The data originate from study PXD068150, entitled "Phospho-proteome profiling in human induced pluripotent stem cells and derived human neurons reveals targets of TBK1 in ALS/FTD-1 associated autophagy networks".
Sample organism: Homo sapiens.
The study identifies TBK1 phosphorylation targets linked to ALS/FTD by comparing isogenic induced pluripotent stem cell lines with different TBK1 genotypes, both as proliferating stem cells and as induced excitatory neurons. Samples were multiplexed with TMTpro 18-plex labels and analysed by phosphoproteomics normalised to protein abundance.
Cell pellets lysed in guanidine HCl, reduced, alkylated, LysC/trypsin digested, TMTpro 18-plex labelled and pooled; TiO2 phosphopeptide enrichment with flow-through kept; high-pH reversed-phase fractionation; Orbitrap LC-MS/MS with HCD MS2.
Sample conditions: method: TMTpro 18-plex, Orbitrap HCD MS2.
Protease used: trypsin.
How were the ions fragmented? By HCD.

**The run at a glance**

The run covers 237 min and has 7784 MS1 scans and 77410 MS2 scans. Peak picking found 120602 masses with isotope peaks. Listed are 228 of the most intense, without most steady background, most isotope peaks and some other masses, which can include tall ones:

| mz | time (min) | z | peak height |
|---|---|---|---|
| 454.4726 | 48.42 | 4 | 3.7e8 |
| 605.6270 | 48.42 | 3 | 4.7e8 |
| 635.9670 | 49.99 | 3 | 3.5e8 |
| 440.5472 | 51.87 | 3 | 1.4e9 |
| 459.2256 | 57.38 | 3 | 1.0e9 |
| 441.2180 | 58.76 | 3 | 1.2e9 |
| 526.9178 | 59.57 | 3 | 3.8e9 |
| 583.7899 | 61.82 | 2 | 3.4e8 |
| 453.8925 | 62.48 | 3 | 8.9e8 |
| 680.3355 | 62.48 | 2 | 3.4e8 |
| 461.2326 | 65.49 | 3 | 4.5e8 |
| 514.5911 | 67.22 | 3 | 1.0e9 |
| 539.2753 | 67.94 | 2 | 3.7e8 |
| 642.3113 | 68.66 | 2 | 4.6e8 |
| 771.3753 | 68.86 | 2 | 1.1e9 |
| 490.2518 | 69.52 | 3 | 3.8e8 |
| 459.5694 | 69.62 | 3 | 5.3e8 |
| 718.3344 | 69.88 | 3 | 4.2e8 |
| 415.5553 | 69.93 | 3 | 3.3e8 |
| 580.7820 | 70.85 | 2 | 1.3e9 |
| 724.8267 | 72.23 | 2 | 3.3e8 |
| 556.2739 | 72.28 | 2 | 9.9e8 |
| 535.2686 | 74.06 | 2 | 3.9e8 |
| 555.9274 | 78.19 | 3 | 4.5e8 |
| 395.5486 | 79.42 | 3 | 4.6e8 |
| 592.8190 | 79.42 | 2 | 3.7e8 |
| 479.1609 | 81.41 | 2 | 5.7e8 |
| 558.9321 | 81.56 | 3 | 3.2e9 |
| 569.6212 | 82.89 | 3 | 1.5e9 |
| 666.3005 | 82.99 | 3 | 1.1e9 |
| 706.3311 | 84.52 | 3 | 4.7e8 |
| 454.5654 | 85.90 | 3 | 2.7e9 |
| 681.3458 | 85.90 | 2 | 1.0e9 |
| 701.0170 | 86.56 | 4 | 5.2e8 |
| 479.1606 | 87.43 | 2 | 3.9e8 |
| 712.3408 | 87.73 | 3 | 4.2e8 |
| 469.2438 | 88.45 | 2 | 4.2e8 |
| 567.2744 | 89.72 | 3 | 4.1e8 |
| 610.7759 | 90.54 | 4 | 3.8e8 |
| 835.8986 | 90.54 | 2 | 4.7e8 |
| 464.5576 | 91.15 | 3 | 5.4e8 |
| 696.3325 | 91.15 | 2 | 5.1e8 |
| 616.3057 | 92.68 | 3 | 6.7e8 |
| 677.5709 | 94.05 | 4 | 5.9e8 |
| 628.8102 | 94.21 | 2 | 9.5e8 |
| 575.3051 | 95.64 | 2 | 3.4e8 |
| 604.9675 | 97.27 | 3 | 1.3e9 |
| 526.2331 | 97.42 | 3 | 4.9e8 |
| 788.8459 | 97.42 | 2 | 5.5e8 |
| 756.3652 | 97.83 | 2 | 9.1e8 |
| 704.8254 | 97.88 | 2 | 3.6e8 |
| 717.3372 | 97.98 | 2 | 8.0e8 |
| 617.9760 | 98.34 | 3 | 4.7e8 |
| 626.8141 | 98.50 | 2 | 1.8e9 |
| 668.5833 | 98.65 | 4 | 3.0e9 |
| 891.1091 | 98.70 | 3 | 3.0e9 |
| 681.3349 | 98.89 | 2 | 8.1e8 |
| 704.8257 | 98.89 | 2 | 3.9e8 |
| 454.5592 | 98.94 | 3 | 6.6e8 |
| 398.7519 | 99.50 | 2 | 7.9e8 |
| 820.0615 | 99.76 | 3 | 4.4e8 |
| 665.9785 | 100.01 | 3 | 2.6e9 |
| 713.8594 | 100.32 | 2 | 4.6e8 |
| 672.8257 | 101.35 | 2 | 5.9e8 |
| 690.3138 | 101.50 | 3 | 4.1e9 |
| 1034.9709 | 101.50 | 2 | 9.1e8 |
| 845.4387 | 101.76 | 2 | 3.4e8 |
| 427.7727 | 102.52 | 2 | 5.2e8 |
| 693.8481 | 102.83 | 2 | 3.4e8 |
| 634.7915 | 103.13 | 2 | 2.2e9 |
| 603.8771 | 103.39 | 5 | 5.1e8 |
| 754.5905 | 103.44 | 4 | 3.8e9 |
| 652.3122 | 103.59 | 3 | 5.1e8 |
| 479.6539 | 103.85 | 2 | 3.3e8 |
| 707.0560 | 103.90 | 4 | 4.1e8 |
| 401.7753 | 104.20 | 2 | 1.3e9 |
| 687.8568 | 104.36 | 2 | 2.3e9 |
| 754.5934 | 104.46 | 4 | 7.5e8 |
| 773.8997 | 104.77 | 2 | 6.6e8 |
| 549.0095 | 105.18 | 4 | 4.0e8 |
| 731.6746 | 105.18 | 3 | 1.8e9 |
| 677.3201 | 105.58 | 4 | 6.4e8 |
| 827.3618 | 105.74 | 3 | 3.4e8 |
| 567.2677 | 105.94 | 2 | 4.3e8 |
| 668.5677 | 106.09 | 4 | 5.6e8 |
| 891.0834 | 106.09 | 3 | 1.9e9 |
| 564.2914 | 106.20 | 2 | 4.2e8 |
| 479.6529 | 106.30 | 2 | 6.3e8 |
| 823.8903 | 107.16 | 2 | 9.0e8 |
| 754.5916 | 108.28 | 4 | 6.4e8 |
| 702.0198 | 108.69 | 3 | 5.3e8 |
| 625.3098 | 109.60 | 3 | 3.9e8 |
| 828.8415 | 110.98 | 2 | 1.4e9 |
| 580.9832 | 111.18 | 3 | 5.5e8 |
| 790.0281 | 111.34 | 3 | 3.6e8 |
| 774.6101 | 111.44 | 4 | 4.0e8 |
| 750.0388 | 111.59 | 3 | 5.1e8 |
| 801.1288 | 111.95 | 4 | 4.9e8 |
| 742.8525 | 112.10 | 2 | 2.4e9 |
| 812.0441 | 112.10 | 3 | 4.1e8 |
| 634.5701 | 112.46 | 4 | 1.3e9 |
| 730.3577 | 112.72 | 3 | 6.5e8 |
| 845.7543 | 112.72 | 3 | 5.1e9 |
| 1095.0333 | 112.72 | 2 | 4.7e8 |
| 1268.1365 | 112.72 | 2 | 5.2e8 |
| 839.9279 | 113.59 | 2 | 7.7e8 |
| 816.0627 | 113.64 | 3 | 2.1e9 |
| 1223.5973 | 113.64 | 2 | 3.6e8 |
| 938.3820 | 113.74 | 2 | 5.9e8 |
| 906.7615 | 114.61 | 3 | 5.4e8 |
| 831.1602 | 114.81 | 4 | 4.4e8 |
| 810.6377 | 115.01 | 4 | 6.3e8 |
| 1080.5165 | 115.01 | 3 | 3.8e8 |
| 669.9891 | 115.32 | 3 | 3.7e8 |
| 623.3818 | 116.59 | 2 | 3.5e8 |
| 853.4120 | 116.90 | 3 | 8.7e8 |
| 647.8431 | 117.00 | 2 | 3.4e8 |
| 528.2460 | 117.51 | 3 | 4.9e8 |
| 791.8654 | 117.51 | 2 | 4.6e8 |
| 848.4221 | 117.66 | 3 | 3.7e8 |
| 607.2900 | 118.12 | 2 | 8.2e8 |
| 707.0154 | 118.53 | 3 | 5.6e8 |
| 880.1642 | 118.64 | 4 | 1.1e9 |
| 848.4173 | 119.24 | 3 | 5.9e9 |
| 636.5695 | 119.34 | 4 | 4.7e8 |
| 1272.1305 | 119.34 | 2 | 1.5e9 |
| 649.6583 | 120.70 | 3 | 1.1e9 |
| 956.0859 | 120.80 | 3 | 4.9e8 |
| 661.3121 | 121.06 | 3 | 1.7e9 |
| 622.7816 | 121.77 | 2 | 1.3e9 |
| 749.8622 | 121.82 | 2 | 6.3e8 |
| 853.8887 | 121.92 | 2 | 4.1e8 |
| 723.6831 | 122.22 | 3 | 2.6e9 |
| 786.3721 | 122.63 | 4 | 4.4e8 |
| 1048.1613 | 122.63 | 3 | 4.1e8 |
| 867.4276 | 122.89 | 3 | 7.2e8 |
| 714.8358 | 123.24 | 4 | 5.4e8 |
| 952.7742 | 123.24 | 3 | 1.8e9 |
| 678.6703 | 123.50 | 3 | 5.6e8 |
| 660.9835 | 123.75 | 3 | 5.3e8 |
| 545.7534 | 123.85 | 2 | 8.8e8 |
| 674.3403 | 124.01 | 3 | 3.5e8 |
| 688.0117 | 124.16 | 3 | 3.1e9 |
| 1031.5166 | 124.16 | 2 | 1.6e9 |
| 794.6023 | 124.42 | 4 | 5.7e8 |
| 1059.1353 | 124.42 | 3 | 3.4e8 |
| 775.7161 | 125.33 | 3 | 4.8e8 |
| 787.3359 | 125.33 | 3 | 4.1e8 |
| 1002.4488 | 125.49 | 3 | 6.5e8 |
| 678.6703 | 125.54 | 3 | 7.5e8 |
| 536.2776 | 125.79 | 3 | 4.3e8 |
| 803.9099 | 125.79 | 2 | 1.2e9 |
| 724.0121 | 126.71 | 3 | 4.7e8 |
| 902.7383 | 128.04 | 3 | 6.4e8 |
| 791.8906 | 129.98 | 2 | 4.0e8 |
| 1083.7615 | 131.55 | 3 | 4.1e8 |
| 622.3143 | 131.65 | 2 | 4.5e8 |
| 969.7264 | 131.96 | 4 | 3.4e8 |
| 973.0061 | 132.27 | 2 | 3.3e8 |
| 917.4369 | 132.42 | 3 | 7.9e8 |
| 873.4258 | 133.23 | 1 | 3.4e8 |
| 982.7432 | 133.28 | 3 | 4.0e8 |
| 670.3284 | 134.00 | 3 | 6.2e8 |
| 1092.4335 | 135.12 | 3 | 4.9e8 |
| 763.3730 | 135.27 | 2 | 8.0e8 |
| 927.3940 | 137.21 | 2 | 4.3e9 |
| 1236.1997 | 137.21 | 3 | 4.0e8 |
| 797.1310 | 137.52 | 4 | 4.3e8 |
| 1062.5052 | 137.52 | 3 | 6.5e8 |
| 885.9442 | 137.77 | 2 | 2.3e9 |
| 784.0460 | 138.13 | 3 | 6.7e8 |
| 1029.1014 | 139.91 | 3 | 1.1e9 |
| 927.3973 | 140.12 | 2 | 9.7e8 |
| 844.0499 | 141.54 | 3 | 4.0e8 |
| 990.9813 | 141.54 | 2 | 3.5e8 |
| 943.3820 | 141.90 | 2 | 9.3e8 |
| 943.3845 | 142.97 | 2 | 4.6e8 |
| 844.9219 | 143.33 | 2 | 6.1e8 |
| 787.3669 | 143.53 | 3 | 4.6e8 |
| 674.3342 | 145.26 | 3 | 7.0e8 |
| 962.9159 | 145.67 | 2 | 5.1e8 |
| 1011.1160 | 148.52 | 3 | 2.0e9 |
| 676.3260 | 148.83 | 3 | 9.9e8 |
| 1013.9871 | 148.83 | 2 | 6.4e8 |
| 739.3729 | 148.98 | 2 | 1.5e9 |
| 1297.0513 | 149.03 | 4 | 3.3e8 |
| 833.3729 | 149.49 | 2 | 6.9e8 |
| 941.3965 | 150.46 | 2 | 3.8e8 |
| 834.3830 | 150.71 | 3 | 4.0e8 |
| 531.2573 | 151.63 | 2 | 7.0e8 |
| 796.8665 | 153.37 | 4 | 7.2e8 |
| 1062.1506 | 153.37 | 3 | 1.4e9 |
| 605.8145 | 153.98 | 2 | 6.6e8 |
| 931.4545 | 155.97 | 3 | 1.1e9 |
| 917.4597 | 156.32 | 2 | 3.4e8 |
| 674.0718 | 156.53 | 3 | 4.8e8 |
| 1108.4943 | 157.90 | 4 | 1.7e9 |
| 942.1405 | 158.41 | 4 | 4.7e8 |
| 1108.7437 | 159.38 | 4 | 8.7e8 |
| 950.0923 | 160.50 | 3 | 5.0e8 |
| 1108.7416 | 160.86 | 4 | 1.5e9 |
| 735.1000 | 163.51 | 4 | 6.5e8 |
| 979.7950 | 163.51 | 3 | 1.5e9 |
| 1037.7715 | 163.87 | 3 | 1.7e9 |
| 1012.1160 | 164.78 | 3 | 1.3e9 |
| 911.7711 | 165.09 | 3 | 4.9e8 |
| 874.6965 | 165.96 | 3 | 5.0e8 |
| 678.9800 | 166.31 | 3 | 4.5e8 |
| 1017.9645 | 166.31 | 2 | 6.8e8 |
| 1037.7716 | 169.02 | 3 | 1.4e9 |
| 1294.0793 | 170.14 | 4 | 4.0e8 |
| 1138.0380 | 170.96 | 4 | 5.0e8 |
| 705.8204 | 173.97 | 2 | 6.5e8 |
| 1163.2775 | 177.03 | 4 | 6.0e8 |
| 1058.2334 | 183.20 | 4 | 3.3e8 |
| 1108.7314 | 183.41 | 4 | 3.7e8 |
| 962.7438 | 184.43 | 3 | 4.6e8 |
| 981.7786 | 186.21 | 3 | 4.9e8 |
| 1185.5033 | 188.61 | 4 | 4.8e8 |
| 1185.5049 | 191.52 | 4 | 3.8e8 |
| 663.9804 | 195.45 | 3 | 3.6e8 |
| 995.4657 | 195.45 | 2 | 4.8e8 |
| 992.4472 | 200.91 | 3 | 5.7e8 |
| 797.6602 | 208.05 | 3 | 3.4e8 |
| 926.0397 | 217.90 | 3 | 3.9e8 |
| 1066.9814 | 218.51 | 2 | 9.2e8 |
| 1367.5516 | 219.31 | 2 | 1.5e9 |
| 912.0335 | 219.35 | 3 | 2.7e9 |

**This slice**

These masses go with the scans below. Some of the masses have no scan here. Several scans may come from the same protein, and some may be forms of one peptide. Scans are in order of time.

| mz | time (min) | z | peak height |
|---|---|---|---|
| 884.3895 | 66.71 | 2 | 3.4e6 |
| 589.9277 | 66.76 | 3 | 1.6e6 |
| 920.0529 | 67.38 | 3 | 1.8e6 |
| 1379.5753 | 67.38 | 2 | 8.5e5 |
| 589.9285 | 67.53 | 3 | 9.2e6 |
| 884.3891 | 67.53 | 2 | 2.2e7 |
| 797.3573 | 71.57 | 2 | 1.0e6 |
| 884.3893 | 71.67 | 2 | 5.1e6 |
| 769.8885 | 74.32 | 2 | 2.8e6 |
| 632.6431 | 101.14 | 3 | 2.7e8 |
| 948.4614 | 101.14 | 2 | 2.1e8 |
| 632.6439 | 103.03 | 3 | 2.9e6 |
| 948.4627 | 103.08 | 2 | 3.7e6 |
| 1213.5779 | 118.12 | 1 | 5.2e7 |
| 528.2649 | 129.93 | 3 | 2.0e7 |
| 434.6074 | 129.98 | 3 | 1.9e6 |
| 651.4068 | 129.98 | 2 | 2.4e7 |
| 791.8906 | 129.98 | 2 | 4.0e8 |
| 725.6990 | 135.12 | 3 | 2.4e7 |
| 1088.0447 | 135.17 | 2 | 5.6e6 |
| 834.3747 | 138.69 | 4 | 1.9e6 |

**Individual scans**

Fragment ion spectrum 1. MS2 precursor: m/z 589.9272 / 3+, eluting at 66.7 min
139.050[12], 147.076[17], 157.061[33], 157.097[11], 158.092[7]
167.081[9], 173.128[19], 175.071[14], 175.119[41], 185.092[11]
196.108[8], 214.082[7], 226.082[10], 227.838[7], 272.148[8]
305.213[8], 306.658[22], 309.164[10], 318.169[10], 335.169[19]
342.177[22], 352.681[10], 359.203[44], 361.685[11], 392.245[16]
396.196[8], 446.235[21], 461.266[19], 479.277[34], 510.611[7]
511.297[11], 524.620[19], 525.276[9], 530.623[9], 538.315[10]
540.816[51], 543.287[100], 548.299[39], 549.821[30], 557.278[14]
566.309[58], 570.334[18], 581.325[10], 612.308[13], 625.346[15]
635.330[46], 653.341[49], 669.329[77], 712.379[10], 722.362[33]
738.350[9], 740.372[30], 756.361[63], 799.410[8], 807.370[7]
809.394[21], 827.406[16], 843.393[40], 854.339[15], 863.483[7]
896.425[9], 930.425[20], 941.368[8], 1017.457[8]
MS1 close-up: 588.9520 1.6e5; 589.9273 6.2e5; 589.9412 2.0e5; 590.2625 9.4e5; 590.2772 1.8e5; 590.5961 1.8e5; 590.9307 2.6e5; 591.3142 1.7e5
Candidate: (+304.21)-SSSSSSSSGS(+79.97)PSPSR 99%
Source protein: RNA-binding protein with serine-rich domain 1 (RNPS1, Q15287)
Peaks accounted for: 147.076: int. SS-CO, 157.061: int. SS-H2O, 157.097: int. PS-CO, 158.092: y1-NH3, 167.081: int. PS-H2O, 175.071: int. SS, 175.119: y1, 185.092: int. PS, 272.148: y5²⁺, 305.213: whole tag, 306.658: y6-H3PO4²⁺, 335.169: y7-H3PO4²⁺, 342.177: y3-NH3, 359.203: y3, 392.245: b1, 446.235: y4, 461.266: b2-H2O, 479.277: b2, 525.276: y5-H2O, 538.315: a3, 543.287: y5, 548.299: b3-H2O, 566.309: b3, 612.308: y6-H3PO4, 625.346: a4, 635.330: b4-H2O, 653.341: b4, 669.329: y7-H3PO4, 712.379: a5, 722.362: b5-H2O, 740.372: b5, 756.361: y8-H3PO4, 799.410: a6, 809.394: b6-H2O, 827.406: b6, 843.393: y9-H3PO4, 854.339: y8, 896.425: b7-H2O, 930.425: y10-H3PO4, 941.368: y9, 1017.457: y11-H3PO4

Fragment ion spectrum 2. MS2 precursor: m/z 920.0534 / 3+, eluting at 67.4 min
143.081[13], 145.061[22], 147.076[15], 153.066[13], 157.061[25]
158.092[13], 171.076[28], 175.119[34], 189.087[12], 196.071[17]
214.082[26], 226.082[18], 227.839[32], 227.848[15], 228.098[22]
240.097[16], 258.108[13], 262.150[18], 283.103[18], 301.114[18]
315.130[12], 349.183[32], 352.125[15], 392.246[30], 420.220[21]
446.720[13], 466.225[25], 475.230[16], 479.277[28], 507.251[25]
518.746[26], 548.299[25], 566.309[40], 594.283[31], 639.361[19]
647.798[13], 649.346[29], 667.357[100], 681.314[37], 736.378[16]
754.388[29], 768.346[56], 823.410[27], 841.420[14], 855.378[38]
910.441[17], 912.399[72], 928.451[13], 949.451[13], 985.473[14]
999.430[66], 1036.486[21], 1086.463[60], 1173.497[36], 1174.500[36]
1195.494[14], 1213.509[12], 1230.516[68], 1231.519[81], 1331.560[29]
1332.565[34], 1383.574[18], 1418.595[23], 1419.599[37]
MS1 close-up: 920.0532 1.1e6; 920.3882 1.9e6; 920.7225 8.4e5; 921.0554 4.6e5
Candidate: (+304.21)-SSSTSSSGS(+79.97)STSTGSSSGSSSSSASSR 55% or (+304.21)-SSSTSSSGSS(+79.97)TSTGSSSGSSSSSASSR 30% or (+304.21)-SSSTSSSGSST(+79.97)STGSSSGSSSSSASSR 10%
Same sequence; the site is what is uncertain.
Source protein: RNA-binding protein with serine-rich domain 1 (RNPS1, Q15287)
Peaks accounted for, taking the likeliest candidate: 145.061: int. SG, 158.092: y1-NH3, 171.076: int. ST-H2O, 175.119: y1, 189.087: int. ST, 262.150: y2, 349.183: y3, 392.246: b1, 420.220: y4, 479.277: b2, 507.251: y5, 548.299: b3-H2O, 566.309: b3, 594.283: y6, 639.361: a4, 649.346: b4-H2O, 667.357: b4, 681.314: y7, 736.378: b5-H2O, 754.388: b5, 768.346: y8, 823.410: b6-H2O, 841.420: b6, 855.378: y9, 910.441: b7-H2O, 912.399: y10, 928.451: b7, 985.473: b8, 999.430: y11, 1086.463: y12, 1173.497: y13, 1174.500: y13 13C, 1230.516: y14, 1231.519: y14 13C, 1331.560: y15, 1332.565: y15 13C, 1418.595: y16, 1419.599: y16 13C

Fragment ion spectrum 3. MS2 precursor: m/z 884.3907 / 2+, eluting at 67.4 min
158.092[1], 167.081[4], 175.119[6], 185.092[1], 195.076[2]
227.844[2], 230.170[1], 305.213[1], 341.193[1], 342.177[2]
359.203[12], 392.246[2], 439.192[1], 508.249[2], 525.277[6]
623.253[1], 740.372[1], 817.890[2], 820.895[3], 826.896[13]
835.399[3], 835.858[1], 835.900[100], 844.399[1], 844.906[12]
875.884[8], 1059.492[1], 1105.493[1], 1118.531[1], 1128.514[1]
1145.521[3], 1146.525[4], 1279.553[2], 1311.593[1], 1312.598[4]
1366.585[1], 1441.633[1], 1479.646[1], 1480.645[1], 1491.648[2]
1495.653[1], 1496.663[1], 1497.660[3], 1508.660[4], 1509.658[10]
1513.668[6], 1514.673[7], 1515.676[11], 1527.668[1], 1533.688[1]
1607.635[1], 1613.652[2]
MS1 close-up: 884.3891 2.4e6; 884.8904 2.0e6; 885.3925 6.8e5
The same neutral mass as scan 1, at another charge. A modification may sit on another residue here, which would move the fragments between the two sites. Recurring here: that scan's b1, b5, y1 and y3.
Candidate: (+304.21)-SSSSSSSSGSPS(+79.97)PSR 90%
Source protein: RNA-binding protein with serine-rich domain 1 (RNPS1, Q15287)
Peaks accounted for: 158.092: y1-NH3, 175.119: y1, 305.213: whole tag, 341.193: y3-H2O, 342.177: y3-NH3, 359.203: y3, 392.246: b1, 525.277: y5-H3PO4, 623.253: y5, 740.372: b5, 835.399: precursor-H3PO4²⁺, 1145.521: b10, 1311.593: b12-H3PO4

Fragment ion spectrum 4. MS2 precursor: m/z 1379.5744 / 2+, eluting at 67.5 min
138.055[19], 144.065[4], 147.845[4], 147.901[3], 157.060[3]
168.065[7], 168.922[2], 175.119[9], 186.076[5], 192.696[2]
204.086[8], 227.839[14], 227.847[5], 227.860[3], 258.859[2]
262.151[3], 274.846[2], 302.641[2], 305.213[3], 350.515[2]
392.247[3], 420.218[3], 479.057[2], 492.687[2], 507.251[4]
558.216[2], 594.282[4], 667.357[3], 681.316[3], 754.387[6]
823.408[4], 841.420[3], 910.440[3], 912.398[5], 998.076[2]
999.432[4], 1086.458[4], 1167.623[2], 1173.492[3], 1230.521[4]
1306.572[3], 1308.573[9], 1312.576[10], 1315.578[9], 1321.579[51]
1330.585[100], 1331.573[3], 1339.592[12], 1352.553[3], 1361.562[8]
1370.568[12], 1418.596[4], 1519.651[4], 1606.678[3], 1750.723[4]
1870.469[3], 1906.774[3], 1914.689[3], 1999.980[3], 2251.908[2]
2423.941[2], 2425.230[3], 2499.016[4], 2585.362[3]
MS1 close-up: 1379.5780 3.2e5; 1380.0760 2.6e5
Candidate: (+304.21)-SSSTSSS(+79.97)GSSTSTGSSSGSSSSSASSR 90% or (+304.21)-SSSTSSSGS(+79.97)STSTGSSSGSSSSSASSR 5% or (+304.21)-SSSTSS(+79.97)SGSSTSTGSSSGSSSSSASSR 5%
Same sequence; the site is what is uncertain.
Source protein: RNA-binding protein with serine-rich domain 1 (RNPS1, Q15287)
Peaks accounted for, taking the likeliest candidate: 175.119: y1, 262.151: y2, 305.213: whole tag, 392.247: b1, 420.218: y4, 507.251: y5, 594.282: y6, 667.357: b4, 681.316: y7, 754.387: b5, 823.408: b6-H2O, 841.420: b6, 910.440: b7-H3PO4, 912.398: y10, 999.432: y11, 1086.458: y12, 1173.492: y13, 1230.521: y14, 1330.585: precursor-H3PO4²⁺, 1331.573: y15, 1370.568: precursor-H2O²⁺, 1418.596: y16, 1519.651: y17, 1606.678: y18, 1750.723: y20, 1906.774: y22-H3PO4, 2251.908: b22

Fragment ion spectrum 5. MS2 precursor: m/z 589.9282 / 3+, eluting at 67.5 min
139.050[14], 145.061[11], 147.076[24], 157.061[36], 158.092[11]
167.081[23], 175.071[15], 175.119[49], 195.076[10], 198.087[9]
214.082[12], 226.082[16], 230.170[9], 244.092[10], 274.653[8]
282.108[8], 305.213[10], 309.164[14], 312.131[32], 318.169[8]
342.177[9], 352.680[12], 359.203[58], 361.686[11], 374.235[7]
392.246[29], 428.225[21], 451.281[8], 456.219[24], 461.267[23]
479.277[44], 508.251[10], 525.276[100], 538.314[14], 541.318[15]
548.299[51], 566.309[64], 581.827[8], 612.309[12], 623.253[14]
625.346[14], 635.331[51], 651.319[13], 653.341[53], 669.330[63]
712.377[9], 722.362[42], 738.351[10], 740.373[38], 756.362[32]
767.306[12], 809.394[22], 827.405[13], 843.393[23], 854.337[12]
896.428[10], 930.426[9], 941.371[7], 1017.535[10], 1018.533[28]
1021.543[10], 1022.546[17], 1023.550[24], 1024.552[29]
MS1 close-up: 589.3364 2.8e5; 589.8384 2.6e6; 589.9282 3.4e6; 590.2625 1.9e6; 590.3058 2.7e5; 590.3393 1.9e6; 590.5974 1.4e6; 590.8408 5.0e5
Same precursor as scan 1. A modification may sit on another residue here, which would move the fragments between the two sites. Recurring here: scan 1's b3, b4, b5, b6, y1, y3, y8 and y9.
Candidate: (+304.21)-SSSSSSSSGSPS(+79.97)PSR 99%
Source protein: RNA-binding protein with serine-rich domain 1 (RNPS1, Q15287)
Peaks accounted for: 145.061: int. SG, 147.076: int. SS-CO, 157.061: int. SS-H2O, 158.092: y1-NH3, 175.071: int. SS, 175.119: y1, 305.213: whole tag, 312.131: y5²⁺, 342.177: y3-NH3, 359.203: y3, 392.246: b1, 428.225: y4-H3PO4, 451.281: a2, 461.267: b2-H2O, 479.277: b2, 525.276: y5-H3PO4, 538.314: a3, 548.299: b3-H2O, 566.309: b3, 612.309: y6-H3PO4, 623.253: y5, 625.346: a4, 635.331: b4-H2O, 653.341: b4, 669.330: y7-H3PO4, 712.377: a5, 722.362: b5-H2O, 740.373: b5, 756.362: y8-H3PO4, 767.306: y7, 809.394: b6-H2O, 827.405: b6, 843.393: y9-H3PO4, 854.337: y8, 896.428: b7-H2O, 930.426: y10-H3PO4, 941.371: y9

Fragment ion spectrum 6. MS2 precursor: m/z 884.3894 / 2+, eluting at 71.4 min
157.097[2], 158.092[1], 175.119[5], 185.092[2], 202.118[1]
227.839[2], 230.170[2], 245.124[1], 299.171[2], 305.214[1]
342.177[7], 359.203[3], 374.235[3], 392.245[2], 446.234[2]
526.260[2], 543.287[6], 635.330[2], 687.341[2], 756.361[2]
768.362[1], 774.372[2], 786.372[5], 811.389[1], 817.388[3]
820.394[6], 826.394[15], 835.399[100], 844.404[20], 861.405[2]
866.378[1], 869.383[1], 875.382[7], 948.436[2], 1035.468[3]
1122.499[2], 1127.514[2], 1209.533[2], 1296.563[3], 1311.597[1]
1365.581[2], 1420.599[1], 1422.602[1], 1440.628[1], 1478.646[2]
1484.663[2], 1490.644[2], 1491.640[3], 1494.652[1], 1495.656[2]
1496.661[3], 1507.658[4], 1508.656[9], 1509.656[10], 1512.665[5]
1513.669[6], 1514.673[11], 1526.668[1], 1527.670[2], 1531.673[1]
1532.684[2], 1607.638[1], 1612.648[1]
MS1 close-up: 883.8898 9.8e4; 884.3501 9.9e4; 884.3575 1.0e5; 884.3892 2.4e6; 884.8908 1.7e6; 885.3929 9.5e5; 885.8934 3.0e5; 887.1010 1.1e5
Same neutral mass as scan 1, in a different charge state, but 5 min later. A modification may sit on another residue here, which would move the fragments between the two sites. The peaks in common include that scan's y1, y3, y4 and y5.
Candidate: (+304.21)-S(+79.97)SSSSSSSGSPSPSR 75% or (+304.21)-SS(+79.97)SSSSSSGSPSPSR 25%
Same sequence; the site is what is uncertain.
Source protein: RNA-binding protein with serine-rich domain 1 (RNPS1, Q15287)
Peaks accounted for, taking the likeliest candidate: 157.097: int. SP-CO, 158.092: y1-NH3, 175.119: y1, 185.092: int. SP, 245.124: y2-NH3, 305.214: whole tag, 342.177: y3-NH3, 359.203: y3, 446.234: y4, 526.260: y5-NH3, 543.287: y5, 635.330: b4-H3PO4, 687.341: y7, 756.361: y8-H2O, 774.372: y8, 835.399: precursor-H3PO4²⁺, 861.405: y9, 875.382: precursor-H2O²⁺, 948.436: y10, 1035.468: y11, 1122.499: y12, 1127.514: b10-H3PO4, 1209.533: y13, 1296.563: y14, 1311.597: b12-H3PO4

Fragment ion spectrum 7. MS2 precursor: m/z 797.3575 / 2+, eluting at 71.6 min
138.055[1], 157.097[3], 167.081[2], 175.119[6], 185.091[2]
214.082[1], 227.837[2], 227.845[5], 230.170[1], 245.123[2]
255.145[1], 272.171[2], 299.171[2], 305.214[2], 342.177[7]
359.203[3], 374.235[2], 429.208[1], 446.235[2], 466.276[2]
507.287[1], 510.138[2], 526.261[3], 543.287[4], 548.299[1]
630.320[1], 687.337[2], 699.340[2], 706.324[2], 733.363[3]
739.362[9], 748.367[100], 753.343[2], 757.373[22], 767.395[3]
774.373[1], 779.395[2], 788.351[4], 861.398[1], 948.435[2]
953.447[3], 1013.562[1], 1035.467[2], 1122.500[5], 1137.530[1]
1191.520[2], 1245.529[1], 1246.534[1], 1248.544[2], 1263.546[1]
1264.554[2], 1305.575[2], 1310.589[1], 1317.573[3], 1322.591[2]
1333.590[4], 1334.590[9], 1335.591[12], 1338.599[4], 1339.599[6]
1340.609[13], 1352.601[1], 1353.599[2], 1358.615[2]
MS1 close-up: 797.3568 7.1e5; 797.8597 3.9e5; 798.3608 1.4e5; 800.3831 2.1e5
Against scan 1, the neutral mass is about 174.06 Da lighter. Shared peaks include scan 1's y1, y3, y4 and y5.
Candidate: (+304.21)-S(+79.97)SSSSSGSPSPSR 98%
Source protein: RNA-binding protein with serine-rich domain 1 (RNPS1, Q15287)
Peaks accounted for: 157.097: int. SP-CO, 167.081: int. SP-H2O, 175.119: y1, 185.091: int. SP, 245.123: y2-NH3, 305.214: whole tag, 342.177: y3-NH3, 359.203: y3, 429.208: y4-NH3, 446.235: y4, 526.261: y5-NH3, 543.287: y5, 548.299: b3-H3PO4, 630.320: y6, 687.337: y7, 748.367: precursor-H3PO4²⁺, 774.373: y8, 788.351: precursor-H2O²⁺, 861.398: y9, 948.435: y10, 953.447: b8-H3PO4, 1035.467: y11, 1122.500: y12, 1137.530: b10-H3PO4

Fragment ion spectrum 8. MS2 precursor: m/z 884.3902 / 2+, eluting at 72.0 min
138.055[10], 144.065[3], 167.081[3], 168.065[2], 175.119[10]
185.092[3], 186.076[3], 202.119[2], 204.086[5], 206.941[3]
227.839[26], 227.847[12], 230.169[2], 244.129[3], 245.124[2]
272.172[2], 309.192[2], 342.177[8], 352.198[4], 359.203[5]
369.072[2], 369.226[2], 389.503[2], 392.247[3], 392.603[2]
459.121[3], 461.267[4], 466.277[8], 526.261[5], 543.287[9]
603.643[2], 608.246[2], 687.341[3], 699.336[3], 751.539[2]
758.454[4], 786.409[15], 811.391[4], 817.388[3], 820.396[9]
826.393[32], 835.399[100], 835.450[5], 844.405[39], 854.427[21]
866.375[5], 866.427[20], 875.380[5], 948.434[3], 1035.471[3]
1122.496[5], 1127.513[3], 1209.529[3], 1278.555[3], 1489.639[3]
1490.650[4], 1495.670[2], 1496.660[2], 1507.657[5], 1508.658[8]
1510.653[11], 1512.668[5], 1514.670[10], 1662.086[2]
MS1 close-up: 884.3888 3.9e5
Same precursor as scan 3, but 5 min later. A modification may sit on another residue here, which would move the fragments between the two sites. Shared peaks include scan 3's b1, y1 and y3.
Candidate: (+304.21)-SS(+79.97)SSSSSSGSPSPSR 90% or (+304.21)-SSS(+79.97)SSSSSGSPSPSR 5%
Same sequence; the site is what is uncertain.
Source protein: RNA-binding protein with serine-rich domain 1 (RNPS1, Q15287)
Peaks accounted for, taking the likeliest candidate: 175.119: y1, 245.124: y2-NH3, 342.177: y3-NH3, 359.203: y3, 392.247: b1, 461.267: b2-H3PO4, 526.261: y5-NH3, 543.287: y5, 687.341: y7, 835.399: precursor-H3PO4²⁺, 875.380: precursor-H2O²⁺, 948.434: y10, 1035.471: y11, 1122.496: y12, 1127.513: b10-H3PO4, 1209.529: y13, 1278.555: y14-H3PO4, 1495.670: b14-H3PO4

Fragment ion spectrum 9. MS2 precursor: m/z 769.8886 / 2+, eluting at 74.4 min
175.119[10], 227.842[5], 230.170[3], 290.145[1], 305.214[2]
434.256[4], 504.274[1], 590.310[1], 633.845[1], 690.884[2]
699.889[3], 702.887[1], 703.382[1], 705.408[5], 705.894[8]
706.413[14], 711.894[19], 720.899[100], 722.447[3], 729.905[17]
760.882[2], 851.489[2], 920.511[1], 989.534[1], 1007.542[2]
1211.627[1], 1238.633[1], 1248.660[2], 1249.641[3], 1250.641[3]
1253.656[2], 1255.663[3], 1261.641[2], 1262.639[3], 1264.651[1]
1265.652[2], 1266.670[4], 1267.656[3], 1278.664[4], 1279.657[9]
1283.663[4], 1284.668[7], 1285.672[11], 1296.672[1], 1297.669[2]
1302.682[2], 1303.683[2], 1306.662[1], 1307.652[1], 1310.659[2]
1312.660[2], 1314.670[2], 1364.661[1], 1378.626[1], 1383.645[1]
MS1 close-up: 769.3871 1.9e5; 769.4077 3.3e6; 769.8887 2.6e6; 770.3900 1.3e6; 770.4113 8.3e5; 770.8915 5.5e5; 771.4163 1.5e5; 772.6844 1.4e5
Candidate: (+304.21)-ESS(+79.97)EK(+304.21)DR 75% or (+304.21)-ES(+79.97)SEK(+304.21)DR 20%
Same sequence; the site is what is uncertain.
Source protein: RNA-binding protein with serine-rich domain 1 (RNPS1, Q15287)
Peaks accounted for, taking the likeliest candidate: 175.119: y1, 290.145: y2, 305.214: whole tag, 434.256: b1, 504.274: y6-H3PO4²⁺, 590.310: b3-H3PO4, 633.845: b6-H3PO4²⁺, 720.899: precursor-H3PO4²⁺, 722.447: y3, 760.882: precursor-H2O²⁺, 851.489: y4, 920.511: y5-H3PO4, 1007.542: y6-H3PO4, 1249.641: b5, 1250.641: b5 13C, 1266.670: b6-H3PO4, 1364.661: b6

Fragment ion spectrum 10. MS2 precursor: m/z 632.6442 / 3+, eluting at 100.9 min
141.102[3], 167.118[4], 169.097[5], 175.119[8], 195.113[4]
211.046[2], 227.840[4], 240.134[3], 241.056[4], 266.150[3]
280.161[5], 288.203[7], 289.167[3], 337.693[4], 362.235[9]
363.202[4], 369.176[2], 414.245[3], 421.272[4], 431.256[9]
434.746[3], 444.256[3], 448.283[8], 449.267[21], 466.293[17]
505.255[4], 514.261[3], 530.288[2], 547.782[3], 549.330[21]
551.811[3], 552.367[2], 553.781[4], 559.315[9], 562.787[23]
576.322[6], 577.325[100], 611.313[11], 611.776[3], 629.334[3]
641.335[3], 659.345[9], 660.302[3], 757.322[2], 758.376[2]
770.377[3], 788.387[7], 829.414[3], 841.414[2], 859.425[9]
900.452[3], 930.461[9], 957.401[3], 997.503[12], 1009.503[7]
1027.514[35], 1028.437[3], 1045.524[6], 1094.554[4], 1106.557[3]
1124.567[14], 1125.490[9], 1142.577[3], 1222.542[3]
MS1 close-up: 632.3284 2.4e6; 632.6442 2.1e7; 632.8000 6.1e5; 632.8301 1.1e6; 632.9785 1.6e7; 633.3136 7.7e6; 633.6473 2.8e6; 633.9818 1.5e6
Candidate: (+304.21)-GSQPPPAAESQSS(+79.97)LR 50% or (+304.21)-GSQPPPAAESQS(+79.97)SLR 40% or (+304.21)-GSQPPPAAES(+79.97)QSSLR 10%
Same sequence; the site is what is uncertain.
Source protein: Band 4.1-like protein 2 (EPB41L2, O43491)
Peaks accounted for, taking the likeliest candidate: 141.102: int. PA-CO, 167.118: int. PP-CO, 169.097: int. PA, 175.119: y1, 195.113: int. PP, 240.134: int. PAA, 266.150: int. PPA, 288.203: y2, 362.235: b1, 363.202: int. PPPA, 369.176: int. PAAE, 421.272: a2, 431.256: b2-H2O, 444.256: y4-H3PO4, 449.267: b2, 514.261: y10-H3PO4²⁺, 549.330: a3, 559.315: b3-H2O, 562.787: y11-H3PO4²⁺, 577.325: b3, 611.313: y12-H3PO4²⁺, 611.776: y11²⁺, 659.345: y6-H3PO4, 660.302: y12²⁺, 757.322: y6, 788.387: y7-H3PO4, 859.425: y8-H3PO4, 930.461: y9-H3PO4, 957.401: y8, 1027.514: y10-H3PO4, 1028.437: y9, 1124.567: y11-H3PO4, 1125.490: y10, 1222.542: y11

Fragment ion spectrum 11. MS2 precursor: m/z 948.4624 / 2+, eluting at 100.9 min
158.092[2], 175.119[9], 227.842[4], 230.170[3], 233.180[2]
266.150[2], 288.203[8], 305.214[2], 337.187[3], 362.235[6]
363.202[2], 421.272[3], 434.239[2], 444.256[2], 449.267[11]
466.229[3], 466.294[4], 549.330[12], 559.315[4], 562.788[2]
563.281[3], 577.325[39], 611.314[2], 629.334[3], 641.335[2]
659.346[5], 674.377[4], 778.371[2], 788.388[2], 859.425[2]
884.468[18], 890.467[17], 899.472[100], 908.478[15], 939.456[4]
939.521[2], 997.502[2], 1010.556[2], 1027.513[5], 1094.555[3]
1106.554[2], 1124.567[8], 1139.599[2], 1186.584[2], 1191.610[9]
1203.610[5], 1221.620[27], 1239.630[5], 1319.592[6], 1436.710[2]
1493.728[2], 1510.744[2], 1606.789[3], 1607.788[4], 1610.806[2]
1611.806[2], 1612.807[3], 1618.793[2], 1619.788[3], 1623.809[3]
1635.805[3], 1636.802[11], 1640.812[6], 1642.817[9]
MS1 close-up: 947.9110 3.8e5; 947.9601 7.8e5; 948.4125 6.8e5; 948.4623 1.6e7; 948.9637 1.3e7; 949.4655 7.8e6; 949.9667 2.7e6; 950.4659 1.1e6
Candidate: (+304.21)-GSQPPPAAESQSS(+79.97)LR 50% or (+304.21)-GSQPPPAAESQS(+79.97)SLR 35% or (+304.21)-GSQPPPAAES(+79.97)QSSLR 10%
Same sequence; the site is what is uncertain.
Source protein: Band 4.1-like protein 2 (EPB41L2, O43491)
Peaks accounted for, taking the likeliest candidate: 158.092: y1-NH3, 175.119: y1, 266.150: int. PPA, 288.203: y2, 305.214: whole tag, 337.187: int. PPAA, 362.235: b1, 363.202: int. PPPA, 421.272: a2, 434.239: int. PPPAA, 444.256: y4-H3PO4, 449.267: b2, 466.229: int. PPAAE, 549.330: a3, 559.315: b3-H2O, 562.788: y11-H3PO4²⁺, 563.281: int. PPPAAE, 577.325: b3, 611.314: y12-H3PO4²⁺, 659.346: y6-H3PO4, 674.377: b4, 788.388: y7-H3PO4, 859.425: y8-H3PO4, 899.472: precursor-H3PO4²⁺, 939.456: precursor-H2O²⁺, 939.521: b7, 1010.556: b8, 1027.513: y10-H3PO4, 1124.567: y11-H3PO4, 1139.599: b9, 1221.620: y12-H3PO4, 1319.592: y12, 1436.710: y14-H3PO4, 1510.744: b13-H3PO4

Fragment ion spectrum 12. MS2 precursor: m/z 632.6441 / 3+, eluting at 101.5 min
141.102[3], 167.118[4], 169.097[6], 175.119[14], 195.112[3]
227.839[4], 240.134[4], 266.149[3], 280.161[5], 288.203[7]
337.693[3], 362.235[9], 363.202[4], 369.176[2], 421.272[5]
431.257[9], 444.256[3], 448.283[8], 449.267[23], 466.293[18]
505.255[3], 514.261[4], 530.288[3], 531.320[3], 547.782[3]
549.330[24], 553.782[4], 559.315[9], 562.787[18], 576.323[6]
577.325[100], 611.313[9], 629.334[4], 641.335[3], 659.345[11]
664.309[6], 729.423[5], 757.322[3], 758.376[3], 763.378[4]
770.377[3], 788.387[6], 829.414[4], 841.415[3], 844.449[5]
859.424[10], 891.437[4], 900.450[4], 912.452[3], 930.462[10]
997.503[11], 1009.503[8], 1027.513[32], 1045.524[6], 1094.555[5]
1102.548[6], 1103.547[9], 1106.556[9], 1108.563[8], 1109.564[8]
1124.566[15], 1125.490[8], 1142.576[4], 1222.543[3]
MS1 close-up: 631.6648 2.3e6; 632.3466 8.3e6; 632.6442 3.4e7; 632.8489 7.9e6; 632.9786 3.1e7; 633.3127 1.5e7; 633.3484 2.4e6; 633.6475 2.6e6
Candidate: (+304.21)-GSQPPPAAESQSS(+79.97)LR 45% or (+304.21)-GSQPPPAAESQS(+79.97)SLR 40% or (+304.21)-GSQPPPAAES(+79.97)QSSLR 10%
Same sequence; the site is what is uncertain.
Source protein: Band 4.1-like protein 2 (EPB41L2, O43491)
Peaks accounted for, taking the likeliest candidate: 141.102: int. PA-CO, 167.118: int. PP-CO, 169.097: int. PA, 175.119: y1, 195.112: int. PP, 240.134: int. PAA, 266.149: int. PPA, 288.203: y2, 362.235: b1, 363.202: int. PPPA, 369.176: int. PAAE, 421.272: a2, 431.257: b2-H2O, 444.256: y4-H3PO4, 449.267: b2, 514.261: y10-H3PO4²⁺, 549.330: a3, 559.315: b3-H2O, 562.787: y11-H3PO4²⁺, 577.325: b3, 611.313: y12-H3PO4²⁺, 659.345: y6-H3PO4, 757.322: y6, 788.387: y7-H3PO4, 859.424: y8-H3PO4, 930.462: y9-H3PO4, 1027.513: y10-H3PO4, 1124.566: y11-H3PO4, 1125.490: y10, 1222.543: y11

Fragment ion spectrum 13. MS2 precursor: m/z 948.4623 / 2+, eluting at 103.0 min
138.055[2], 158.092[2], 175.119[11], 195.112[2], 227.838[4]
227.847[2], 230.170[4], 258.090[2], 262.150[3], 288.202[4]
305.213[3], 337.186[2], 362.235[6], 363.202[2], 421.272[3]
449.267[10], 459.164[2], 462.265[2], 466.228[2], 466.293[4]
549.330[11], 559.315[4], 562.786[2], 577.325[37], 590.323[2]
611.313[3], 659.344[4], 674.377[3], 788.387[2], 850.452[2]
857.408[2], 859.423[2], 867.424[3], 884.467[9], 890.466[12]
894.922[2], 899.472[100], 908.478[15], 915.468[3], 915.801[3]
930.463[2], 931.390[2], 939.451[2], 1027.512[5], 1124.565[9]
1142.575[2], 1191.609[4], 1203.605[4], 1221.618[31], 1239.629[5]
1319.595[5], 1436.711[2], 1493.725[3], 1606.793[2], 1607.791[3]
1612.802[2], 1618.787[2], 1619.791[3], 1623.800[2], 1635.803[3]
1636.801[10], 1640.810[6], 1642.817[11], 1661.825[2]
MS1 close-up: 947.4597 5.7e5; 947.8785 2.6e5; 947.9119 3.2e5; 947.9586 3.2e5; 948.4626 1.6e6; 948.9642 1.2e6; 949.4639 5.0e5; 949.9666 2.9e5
Candidate: (+304.21)-GSQPPPAAES(+79.97)QSSLR 98%
Source protein: Band 4.1-like protein 2 (EPB41L2, O43491)
Peaks accounted for: 158.092: y1-NH3, 175.119: y1, 195.112: int. PP, 288.202: y2, 305.213: whole tag, 337.186: int. PPAA, 362.235: b1, 363.202: int. PPPA, 421.272: a2, 449.267: b2, 462.265: y4, 466.228: int. PPAAE, 549.330: a3, 559.315: b3-H2O, 562.786: y11-H3PO4²⁺, 577.325: b3, 590.323: y5, 611.313: y12-H3PO4²⁺, 659.344: y6-H3PO4, 674.377: b4, 788.387: y7-H3PO4, 859.423: y8-H3PO4, 899.472: precursor-H3PO4²⁺, 930.463: y9-H3PO4, 939.451: precursor-H2O²⁺, 1027.512: y10-H3PO4, 1124.565: y11-H3PO4, 1221.618: y12-H3PO4, 1319.595: y12, 1436.711: y14-H3PO4

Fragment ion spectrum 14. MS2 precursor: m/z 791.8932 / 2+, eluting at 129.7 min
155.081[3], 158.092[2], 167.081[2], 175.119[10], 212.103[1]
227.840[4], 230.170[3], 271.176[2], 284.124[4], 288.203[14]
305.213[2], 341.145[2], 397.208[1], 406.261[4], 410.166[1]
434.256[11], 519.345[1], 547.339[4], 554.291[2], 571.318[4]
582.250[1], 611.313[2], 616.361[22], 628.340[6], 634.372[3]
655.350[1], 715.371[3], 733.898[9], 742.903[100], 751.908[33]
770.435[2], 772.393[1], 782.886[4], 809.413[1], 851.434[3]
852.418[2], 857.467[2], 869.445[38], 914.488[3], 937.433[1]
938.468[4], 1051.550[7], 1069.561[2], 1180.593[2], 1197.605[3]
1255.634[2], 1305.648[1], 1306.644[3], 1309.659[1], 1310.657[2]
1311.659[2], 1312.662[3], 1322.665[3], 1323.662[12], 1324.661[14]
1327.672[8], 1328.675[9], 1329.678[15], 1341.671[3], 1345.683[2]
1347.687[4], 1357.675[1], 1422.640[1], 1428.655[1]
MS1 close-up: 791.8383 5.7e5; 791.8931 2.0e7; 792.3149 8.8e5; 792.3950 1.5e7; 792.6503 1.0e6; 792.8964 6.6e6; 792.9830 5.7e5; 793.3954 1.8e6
Candidate: (+304.21)-EIS(+79.97)PGSGPGEIR 99%
Source protein: Band 4.1-like protein 2 (EPB41L2, O43491)
Peaks accounted for: 155.081: int. PG, 158.092: y1-NH3, 175.119: y1, 212.103: int. GPG, 271.176: y2-NH3, 284.124: int. PGE, 288.203: y2, 305.213: whole tag, 341.145: int. GPGE, 397.208: int. PGEI, 406.261: a1, 434.256: b1, 519.345: a2, 547.339: b2, 554.291: y5-NH3, 571.318: y5, 611.313: y6-NH3, 616.361: b3-H3PO4, 628.340: y6, 715.371: y7, 742.903: precursor-H3PO4²⁺, 770.435: b5-H3PO4, 772.393: y8, 782.886: precursor-H2O²⁺, 851.434: y9-H2O, 852.418: y9-NH3, 857.467: b6-H3PO4, 869.445: y9, 914.488: b7-H3PO4, 937.433: b6-H2O, 938.468: y10-H3PO4, 1051.550: y11-H3PO4, 1197.605: b10-H3PO4

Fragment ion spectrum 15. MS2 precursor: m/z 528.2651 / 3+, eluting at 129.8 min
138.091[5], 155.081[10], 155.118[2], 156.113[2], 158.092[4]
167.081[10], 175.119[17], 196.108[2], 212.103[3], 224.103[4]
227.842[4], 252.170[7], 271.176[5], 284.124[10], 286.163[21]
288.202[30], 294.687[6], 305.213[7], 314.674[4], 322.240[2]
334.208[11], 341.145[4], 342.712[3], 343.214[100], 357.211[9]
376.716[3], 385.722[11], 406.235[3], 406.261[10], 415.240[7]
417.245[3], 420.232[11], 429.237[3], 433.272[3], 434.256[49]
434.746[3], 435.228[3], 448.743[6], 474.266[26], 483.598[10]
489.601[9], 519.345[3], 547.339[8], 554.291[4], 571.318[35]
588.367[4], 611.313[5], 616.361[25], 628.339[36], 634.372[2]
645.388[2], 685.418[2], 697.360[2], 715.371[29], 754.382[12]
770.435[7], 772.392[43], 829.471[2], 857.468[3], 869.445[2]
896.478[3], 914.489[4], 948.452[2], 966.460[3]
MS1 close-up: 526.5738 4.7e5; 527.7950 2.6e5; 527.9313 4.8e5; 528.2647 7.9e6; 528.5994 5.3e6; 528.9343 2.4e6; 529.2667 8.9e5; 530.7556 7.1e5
Same neutral mass as scan 14, in a different charge state and at about the same time. The peaks in common include that scan's b2, y1, y2, y5, y6, y7, y8 and y9.
Candidate: (+304.21)-EIS(+79.97)PGSGPGEIR 99%
Source protein: Band 4.1-like protein 2 (EPB41L2, O43491)
Peaks accounted for: 155.081: int. PG, 158.092: y1-NH3, 175.119: y1, 212.103: int. GPG, 271.176: y2-NH3, 284.124: int. PGE, 286.163: y5²⁺, 288.202: y2, 305.213: whole tag, 314.674: y6²⁺, 341.145: int. GPGE, 406.261: a1, 417.245: y3, 434.256: b1, 435.228: y9²⁺, 474.266: y4, 519.345: a2, 547.339: b2, 554.291: y5-NH3, 571.318: y5, 611.313: y6-NH3, 616.361: b3-H3PO4, 628.339: y6, 697.360: y7-H2O, 715.371: y7, 754.382: y8-H2O, 770.435: b5-H3PO4, 772.392: y8, 857.468: b6-H3PO4, 869.445: y9, 914.489: b7-H3PO4

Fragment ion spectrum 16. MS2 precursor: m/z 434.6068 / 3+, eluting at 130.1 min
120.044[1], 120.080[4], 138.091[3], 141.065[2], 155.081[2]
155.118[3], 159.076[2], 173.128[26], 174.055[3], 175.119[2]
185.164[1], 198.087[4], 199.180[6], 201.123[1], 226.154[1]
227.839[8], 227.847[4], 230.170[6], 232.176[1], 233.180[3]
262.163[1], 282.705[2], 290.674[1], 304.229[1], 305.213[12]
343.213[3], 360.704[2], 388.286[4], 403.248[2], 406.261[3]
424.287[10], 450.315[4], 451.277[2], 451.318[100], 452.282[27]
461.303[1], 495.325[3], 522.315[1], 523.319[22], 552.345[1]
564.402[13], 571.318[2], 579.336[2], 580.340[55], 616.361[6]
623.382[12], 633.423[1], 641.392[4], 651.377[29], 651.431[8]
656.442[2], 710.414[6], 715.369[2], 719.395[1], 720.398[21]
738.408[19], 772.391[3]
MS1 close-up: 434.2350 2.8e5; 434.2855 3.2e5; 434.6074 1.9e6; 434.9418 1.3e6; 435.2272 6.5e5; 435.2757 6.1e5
Candidate: (+304.21)-FAGASIK(+304.21) 99%
Source protein: Insulin-like growth factor 2 mRNA-binding protein 3 (IGF2BP3, O00425) (or a close relative)
Peaks accounted for: 120.080: Imm-F, 141.065: int. AS-H2O, 159.076: int. AS, 173.128: int. SI-CO, 201.123: int. SI, 282.705: y2²⁺, 305.213: whole tag, 424.287: a1, 451.318: y1, 452.282: b1, 495.325: a2, 523.319: b2, 552.345: a3, 564.402: y2, 580.340: b3, 623.382: a4, 633.423: y3-H2O, 651.377: b4, 651.431: y3, 710.414: a5, 720.398: b5-H2O, 738.408: b5

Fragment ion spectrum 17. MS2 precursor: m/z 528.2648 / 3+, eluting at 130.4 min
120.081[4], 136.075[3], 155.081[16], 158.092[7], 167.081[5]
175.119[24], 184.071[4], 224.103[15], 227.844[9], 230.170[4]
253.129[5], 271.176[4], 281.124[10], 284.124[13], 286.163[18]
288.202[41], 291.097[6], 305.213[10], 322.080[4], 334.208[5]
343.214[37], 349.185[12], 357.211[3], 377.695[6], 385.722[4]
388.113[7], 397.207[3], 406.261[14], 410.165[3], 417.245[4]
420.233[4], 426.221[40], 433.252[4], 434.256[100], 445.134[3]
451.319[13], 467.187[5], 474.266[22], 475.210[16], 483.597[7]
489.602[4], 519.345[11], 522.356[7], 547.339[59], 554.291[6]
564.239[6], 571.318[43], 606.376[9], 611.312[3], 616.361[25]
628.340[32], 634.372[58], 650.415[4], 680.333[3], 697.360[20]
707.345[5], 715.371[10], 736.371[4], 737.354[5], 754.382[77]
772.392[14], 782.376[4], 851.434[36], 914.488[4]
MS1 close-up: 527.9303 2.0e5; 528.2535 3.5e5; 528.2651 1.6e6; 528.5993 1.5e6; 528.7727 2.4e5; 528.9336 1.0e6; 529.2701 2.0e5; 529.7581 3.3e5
Same neutral mass as scan 14, at another charge. A modification may sit on another residue here, which would move the fragments between the two sites. Shared peaks include that scan's b1, b2, y1, y2, y5 and y6.
Candidate: (+304.21)-EISPGS(+79.97)GPGEIR 99%
Source protein: Band 4.1-like protein 2 (EPB41L2, O43491)
Peaks accounted for: 155.081: int. PG, 158.092: y1-NH3, 175.119: y1, 271.176: y2-NH3, 284.124: int. PGE, 286.163: y5²⁺, 288.202: y2, 305.213: whole tag, 322.080: int. PGS(+79.97), 349.185: y7-H3PO4²⁺, 377.695: y8-H3PO4²⁺, 397.207: int. PGEI, 406.261: a1, 417.245: y3, 426.221: y9-H3PO4²⁺, 434.256: b1, 474.266: y4, 475.210: y9²⁺, 519.345: a2, 547.339: b2, 554.291: y5-NH3, 571.318: y5, 606.376: a3, 611.312: y6-NH3, 616.361: b3-H2O, 628.340: y6, 634.372: b3, 697.360: y7-H3PO4, 754.382: y8-H3PO4, 851.434: y9-H3PO4, 914.488: b7-H3PO4

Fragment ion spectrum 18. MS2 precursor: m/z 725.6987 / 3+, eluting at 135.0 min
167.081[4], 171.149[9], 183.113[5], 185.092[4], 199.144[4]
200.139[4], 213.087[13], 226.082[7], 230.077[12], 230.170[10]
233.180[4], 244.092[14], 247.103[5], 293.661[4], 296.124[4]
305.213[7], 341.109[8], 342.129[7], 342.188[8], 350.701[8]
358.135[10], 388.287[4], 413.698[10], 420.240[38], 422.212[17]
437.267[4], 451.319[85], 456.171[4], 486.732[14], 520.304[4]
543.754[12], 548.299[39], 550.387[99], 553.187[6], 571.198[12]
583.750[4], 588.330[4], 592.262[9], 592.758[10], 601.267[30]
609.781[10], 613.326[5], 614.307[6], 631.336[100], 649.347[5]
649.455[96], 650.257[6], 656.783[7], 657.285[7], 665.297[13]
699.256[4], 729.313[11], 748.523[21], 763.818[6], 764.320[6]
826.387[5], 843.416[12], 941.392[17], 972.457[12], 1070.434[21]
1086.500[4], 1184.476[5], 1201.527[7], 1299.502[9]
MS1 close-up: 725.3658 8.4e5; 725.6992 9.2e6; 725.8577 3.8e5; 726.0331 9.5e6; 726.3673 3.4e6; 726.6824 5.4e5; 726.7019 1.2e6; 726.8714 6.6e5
Candidate: (+304.21)-DQT(+79.97)PDENDQVVVK(+304.21) 99%
Source protein: Insulin-like growth factor 2 mRNA-binding protein 3 (IGF2BP3, O00425)
Peaks accounted for: 171.149: int. VV-CO, 185.092: int. PD-CO, 199.144: int. VV, 213.087: int. PD, 226.082: int. EN-H2O, 230.077: int. ND, 244.092: int. EN, 305.213: whole tag, 342.129: int. PDE, 358.135: int. NDQ, 420.240: b1, 451.319: y1, 456.171: int. PDEN, 520.304: a2, 548.299: b2, 550.387: y2, 571.198: int. PDEND, 631.336: b3-H3PO4, 649.455: y3, 699.256: int. PDENDQ, 729.313: b3, 748.523: y4, 843.416: b5-H3PO4, 941.392: b5, 972.457: b6-H3PO4, 1070.434: b6, 1086.500: b7-H3PO4, 1184.476: b7, 1201.527: b8-H3PO4, 1299.502: b8

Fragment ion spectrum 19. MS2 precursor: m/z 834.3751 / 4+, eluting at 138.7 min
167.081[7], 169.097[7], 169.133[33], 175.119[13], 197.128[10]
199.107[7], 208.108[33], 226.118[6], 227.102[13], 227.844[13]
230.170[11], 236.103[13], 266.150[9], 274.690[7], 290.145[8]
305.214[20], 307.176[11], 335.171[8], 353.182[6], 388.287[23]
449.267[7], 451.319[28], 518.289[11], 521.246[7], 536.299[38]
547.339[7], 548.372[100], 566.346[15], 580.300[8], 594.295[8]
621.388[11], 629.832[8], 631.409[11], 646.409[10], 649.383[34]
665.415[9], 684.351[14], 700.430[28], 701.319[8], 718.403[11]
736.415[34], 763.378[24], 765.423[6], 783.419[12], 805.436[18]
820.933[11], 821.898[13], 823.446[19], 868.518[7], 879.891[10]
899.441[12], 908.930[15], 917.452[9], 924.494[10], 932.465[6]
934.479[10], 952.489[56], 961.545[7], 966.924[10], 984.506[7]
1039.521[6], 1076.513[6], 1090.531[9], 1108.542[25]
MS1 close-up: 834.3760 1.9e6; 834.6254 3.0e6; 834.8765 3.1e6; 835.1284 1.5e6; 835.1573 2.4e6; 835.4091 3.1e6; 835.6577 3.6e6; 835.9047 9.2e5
Candidate: (+304.21)-GSSLSSESS(+79.97)PVSSPATNHS(+79.97)SPAST(+79.97)PK(+304.21) 65% or (+304.21)-GSSLSSESS(+79.97)PVSSPATNHSS(+79.97)PAS(+79.97)TPK(+304.21) 15% or (+304.21)-GSSLSSESS(+79.97)PVSSPATNHS(+79.97)SPAS(+79.97)TPK(+304.21) 5%
Same sequence; the site is what is uncertain.
Source protein: Genetic suppressor element 1 (GSE1, Q14687)
Peaks accounted for, taking the likeliest candidate: 169.097: int. PA, 169.133: int. PV-CO, 197.128: int. PV, 274.690: y2²⁺, 305.214: whole tag, 449.267: b2, 451.319: y1, 518.289: b3-H2O, 521.246: int. PATNH, 536.299: b3, 548.372: y2, 621.388: a4, 631.409: y3-H3PO4, 649.383: b4, 718.403: b5-H2O, 736.415: b5, 805.436: b6-H2O, 823.446: b6, 879.891: y13²⁺, 924.494: a7, 934.479: b7-H2O, 952.489: b7, 966.924: y15²⁺, 984.506: y6, 1039.521: b8, 1108.542: b9-H3PO4

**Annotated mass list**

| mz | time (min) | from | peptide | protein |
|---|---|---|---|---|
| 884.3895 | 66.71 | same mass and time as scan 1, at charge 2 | (+304.21)-SSSSSSSSGS(+79.97)PSPSR | RNPS1 |
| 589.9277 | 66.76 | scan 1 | (+304.21)-SSSSSSSSGS(+79.97)PSPSR | RNPS1 |
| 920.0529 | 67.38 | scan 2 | (+304.21)-SSSTSSSGS(+79.97)STSTGSSSGSSSSSASSR (site uncertain) | RNPS1 |
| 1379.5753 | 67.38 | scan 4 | (+304.21)-SSSTSSS(+79.97)GSSTSTGSSSGSSSSSASSR (site uncertain) | RNPS1 |
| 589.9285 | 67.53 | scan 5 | (+304.21)-SSSSSSSSGSPS(+79.97)PSR | RNPS1 |
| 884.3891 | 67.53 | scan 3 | (+304.21)-SSSSSSSSGSPS(+79.97)PSR | RNPS1 |
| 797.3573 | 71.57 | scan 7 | (+304.21)-S(+79.97)SSSSSGSPSPSR | RNPS1 |
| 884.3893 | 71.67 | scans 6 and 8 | (+304.21)-SS(+79.97)SSSSSSGSPSPSR (site uncertain) | RNPS1 |
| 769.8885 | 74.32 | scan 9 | (+304.21)-ESS(+79.97)EK(+304.21)DR (site uncertain) | RNPS1 |
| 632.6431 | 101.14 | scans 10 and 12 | (+304.21)-GSQPPPAAESQSS(+79.97)LR (site uncertain) | EPB41L2 |
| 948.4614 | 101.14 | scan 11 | (+304.21)-GSQPPPAAESQSS(+79.97)LR (site uncertain) | EPB41L2 |
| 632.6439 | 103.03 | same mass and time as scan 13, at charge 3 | (+304.21)-GSQPPPAAES(+79.97)QSSLR | EPB41L2 |
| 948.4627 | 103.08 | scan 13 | (+304.21)-GSQPPPAAES(+79.97)QSSLR | EPB41L2 |
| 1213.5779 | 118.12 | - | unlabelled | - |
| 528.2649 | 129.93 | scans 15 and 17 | (+304.21)-EIS(+79.97)PGSGPGEIR | EPB41L2 |
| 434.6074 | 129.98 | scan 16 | (+304.21)-FAGASIK(+304.21) | IGF2BP3 (or a close relative) |
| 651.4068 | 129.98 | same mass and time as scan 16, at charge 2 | (+304.21)-FAGASIK(+304.21) | IGF2BP3 (or a close relative) |
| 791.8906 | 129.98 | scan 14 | (+304.21)-EIS(+79.97)PGSGPGEIR | EPB41L2 |
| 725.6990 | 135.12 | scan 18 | (+304.21)-DQT(+79.97)PDENDQVVVK(+304.21) | IGF2BP3 |
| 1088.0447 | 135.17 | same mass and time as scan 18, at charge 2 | (+304.21)-DQT(+79.97)PDENDQVVVK(+304.21) | IGF2BP3 |
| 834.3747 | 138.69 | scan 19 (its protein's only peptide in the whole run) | (+304.21)-GSSLSSESS(+79.97)PVSSPATNHS(+79.97)SPAST(+79.97)PK(+304.21) (site uncertain) | GSE1 (rests on one peptide) |

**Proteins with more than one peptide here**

- Scans 1, 2, 3, 4, 5, 6, 7, 8 and 9: 4 peptides of RNA-binding protein with serine-rich domain 1 (RNPS1, Q15287). These scans cover residues 51-57, 79-105 and 114-128 of its 305 residues.
- Scans 10, 11, 12, 13, 14, 15 and 17: 2 peptides of Band 4.1-like protein 2 (EPB41L2, O43491). These scans cover residues 46-60 and 713-724 of its 1005 residues.
- Scans 16 and 18: 2 peptides of Insulin-like growth factor 2 mRNA-binding protein 3 (IGF2BP3, O00425). These scans cover residues 434-440 and 526-538 of its 579 residues. 1 of the peptides could also come from a close relative.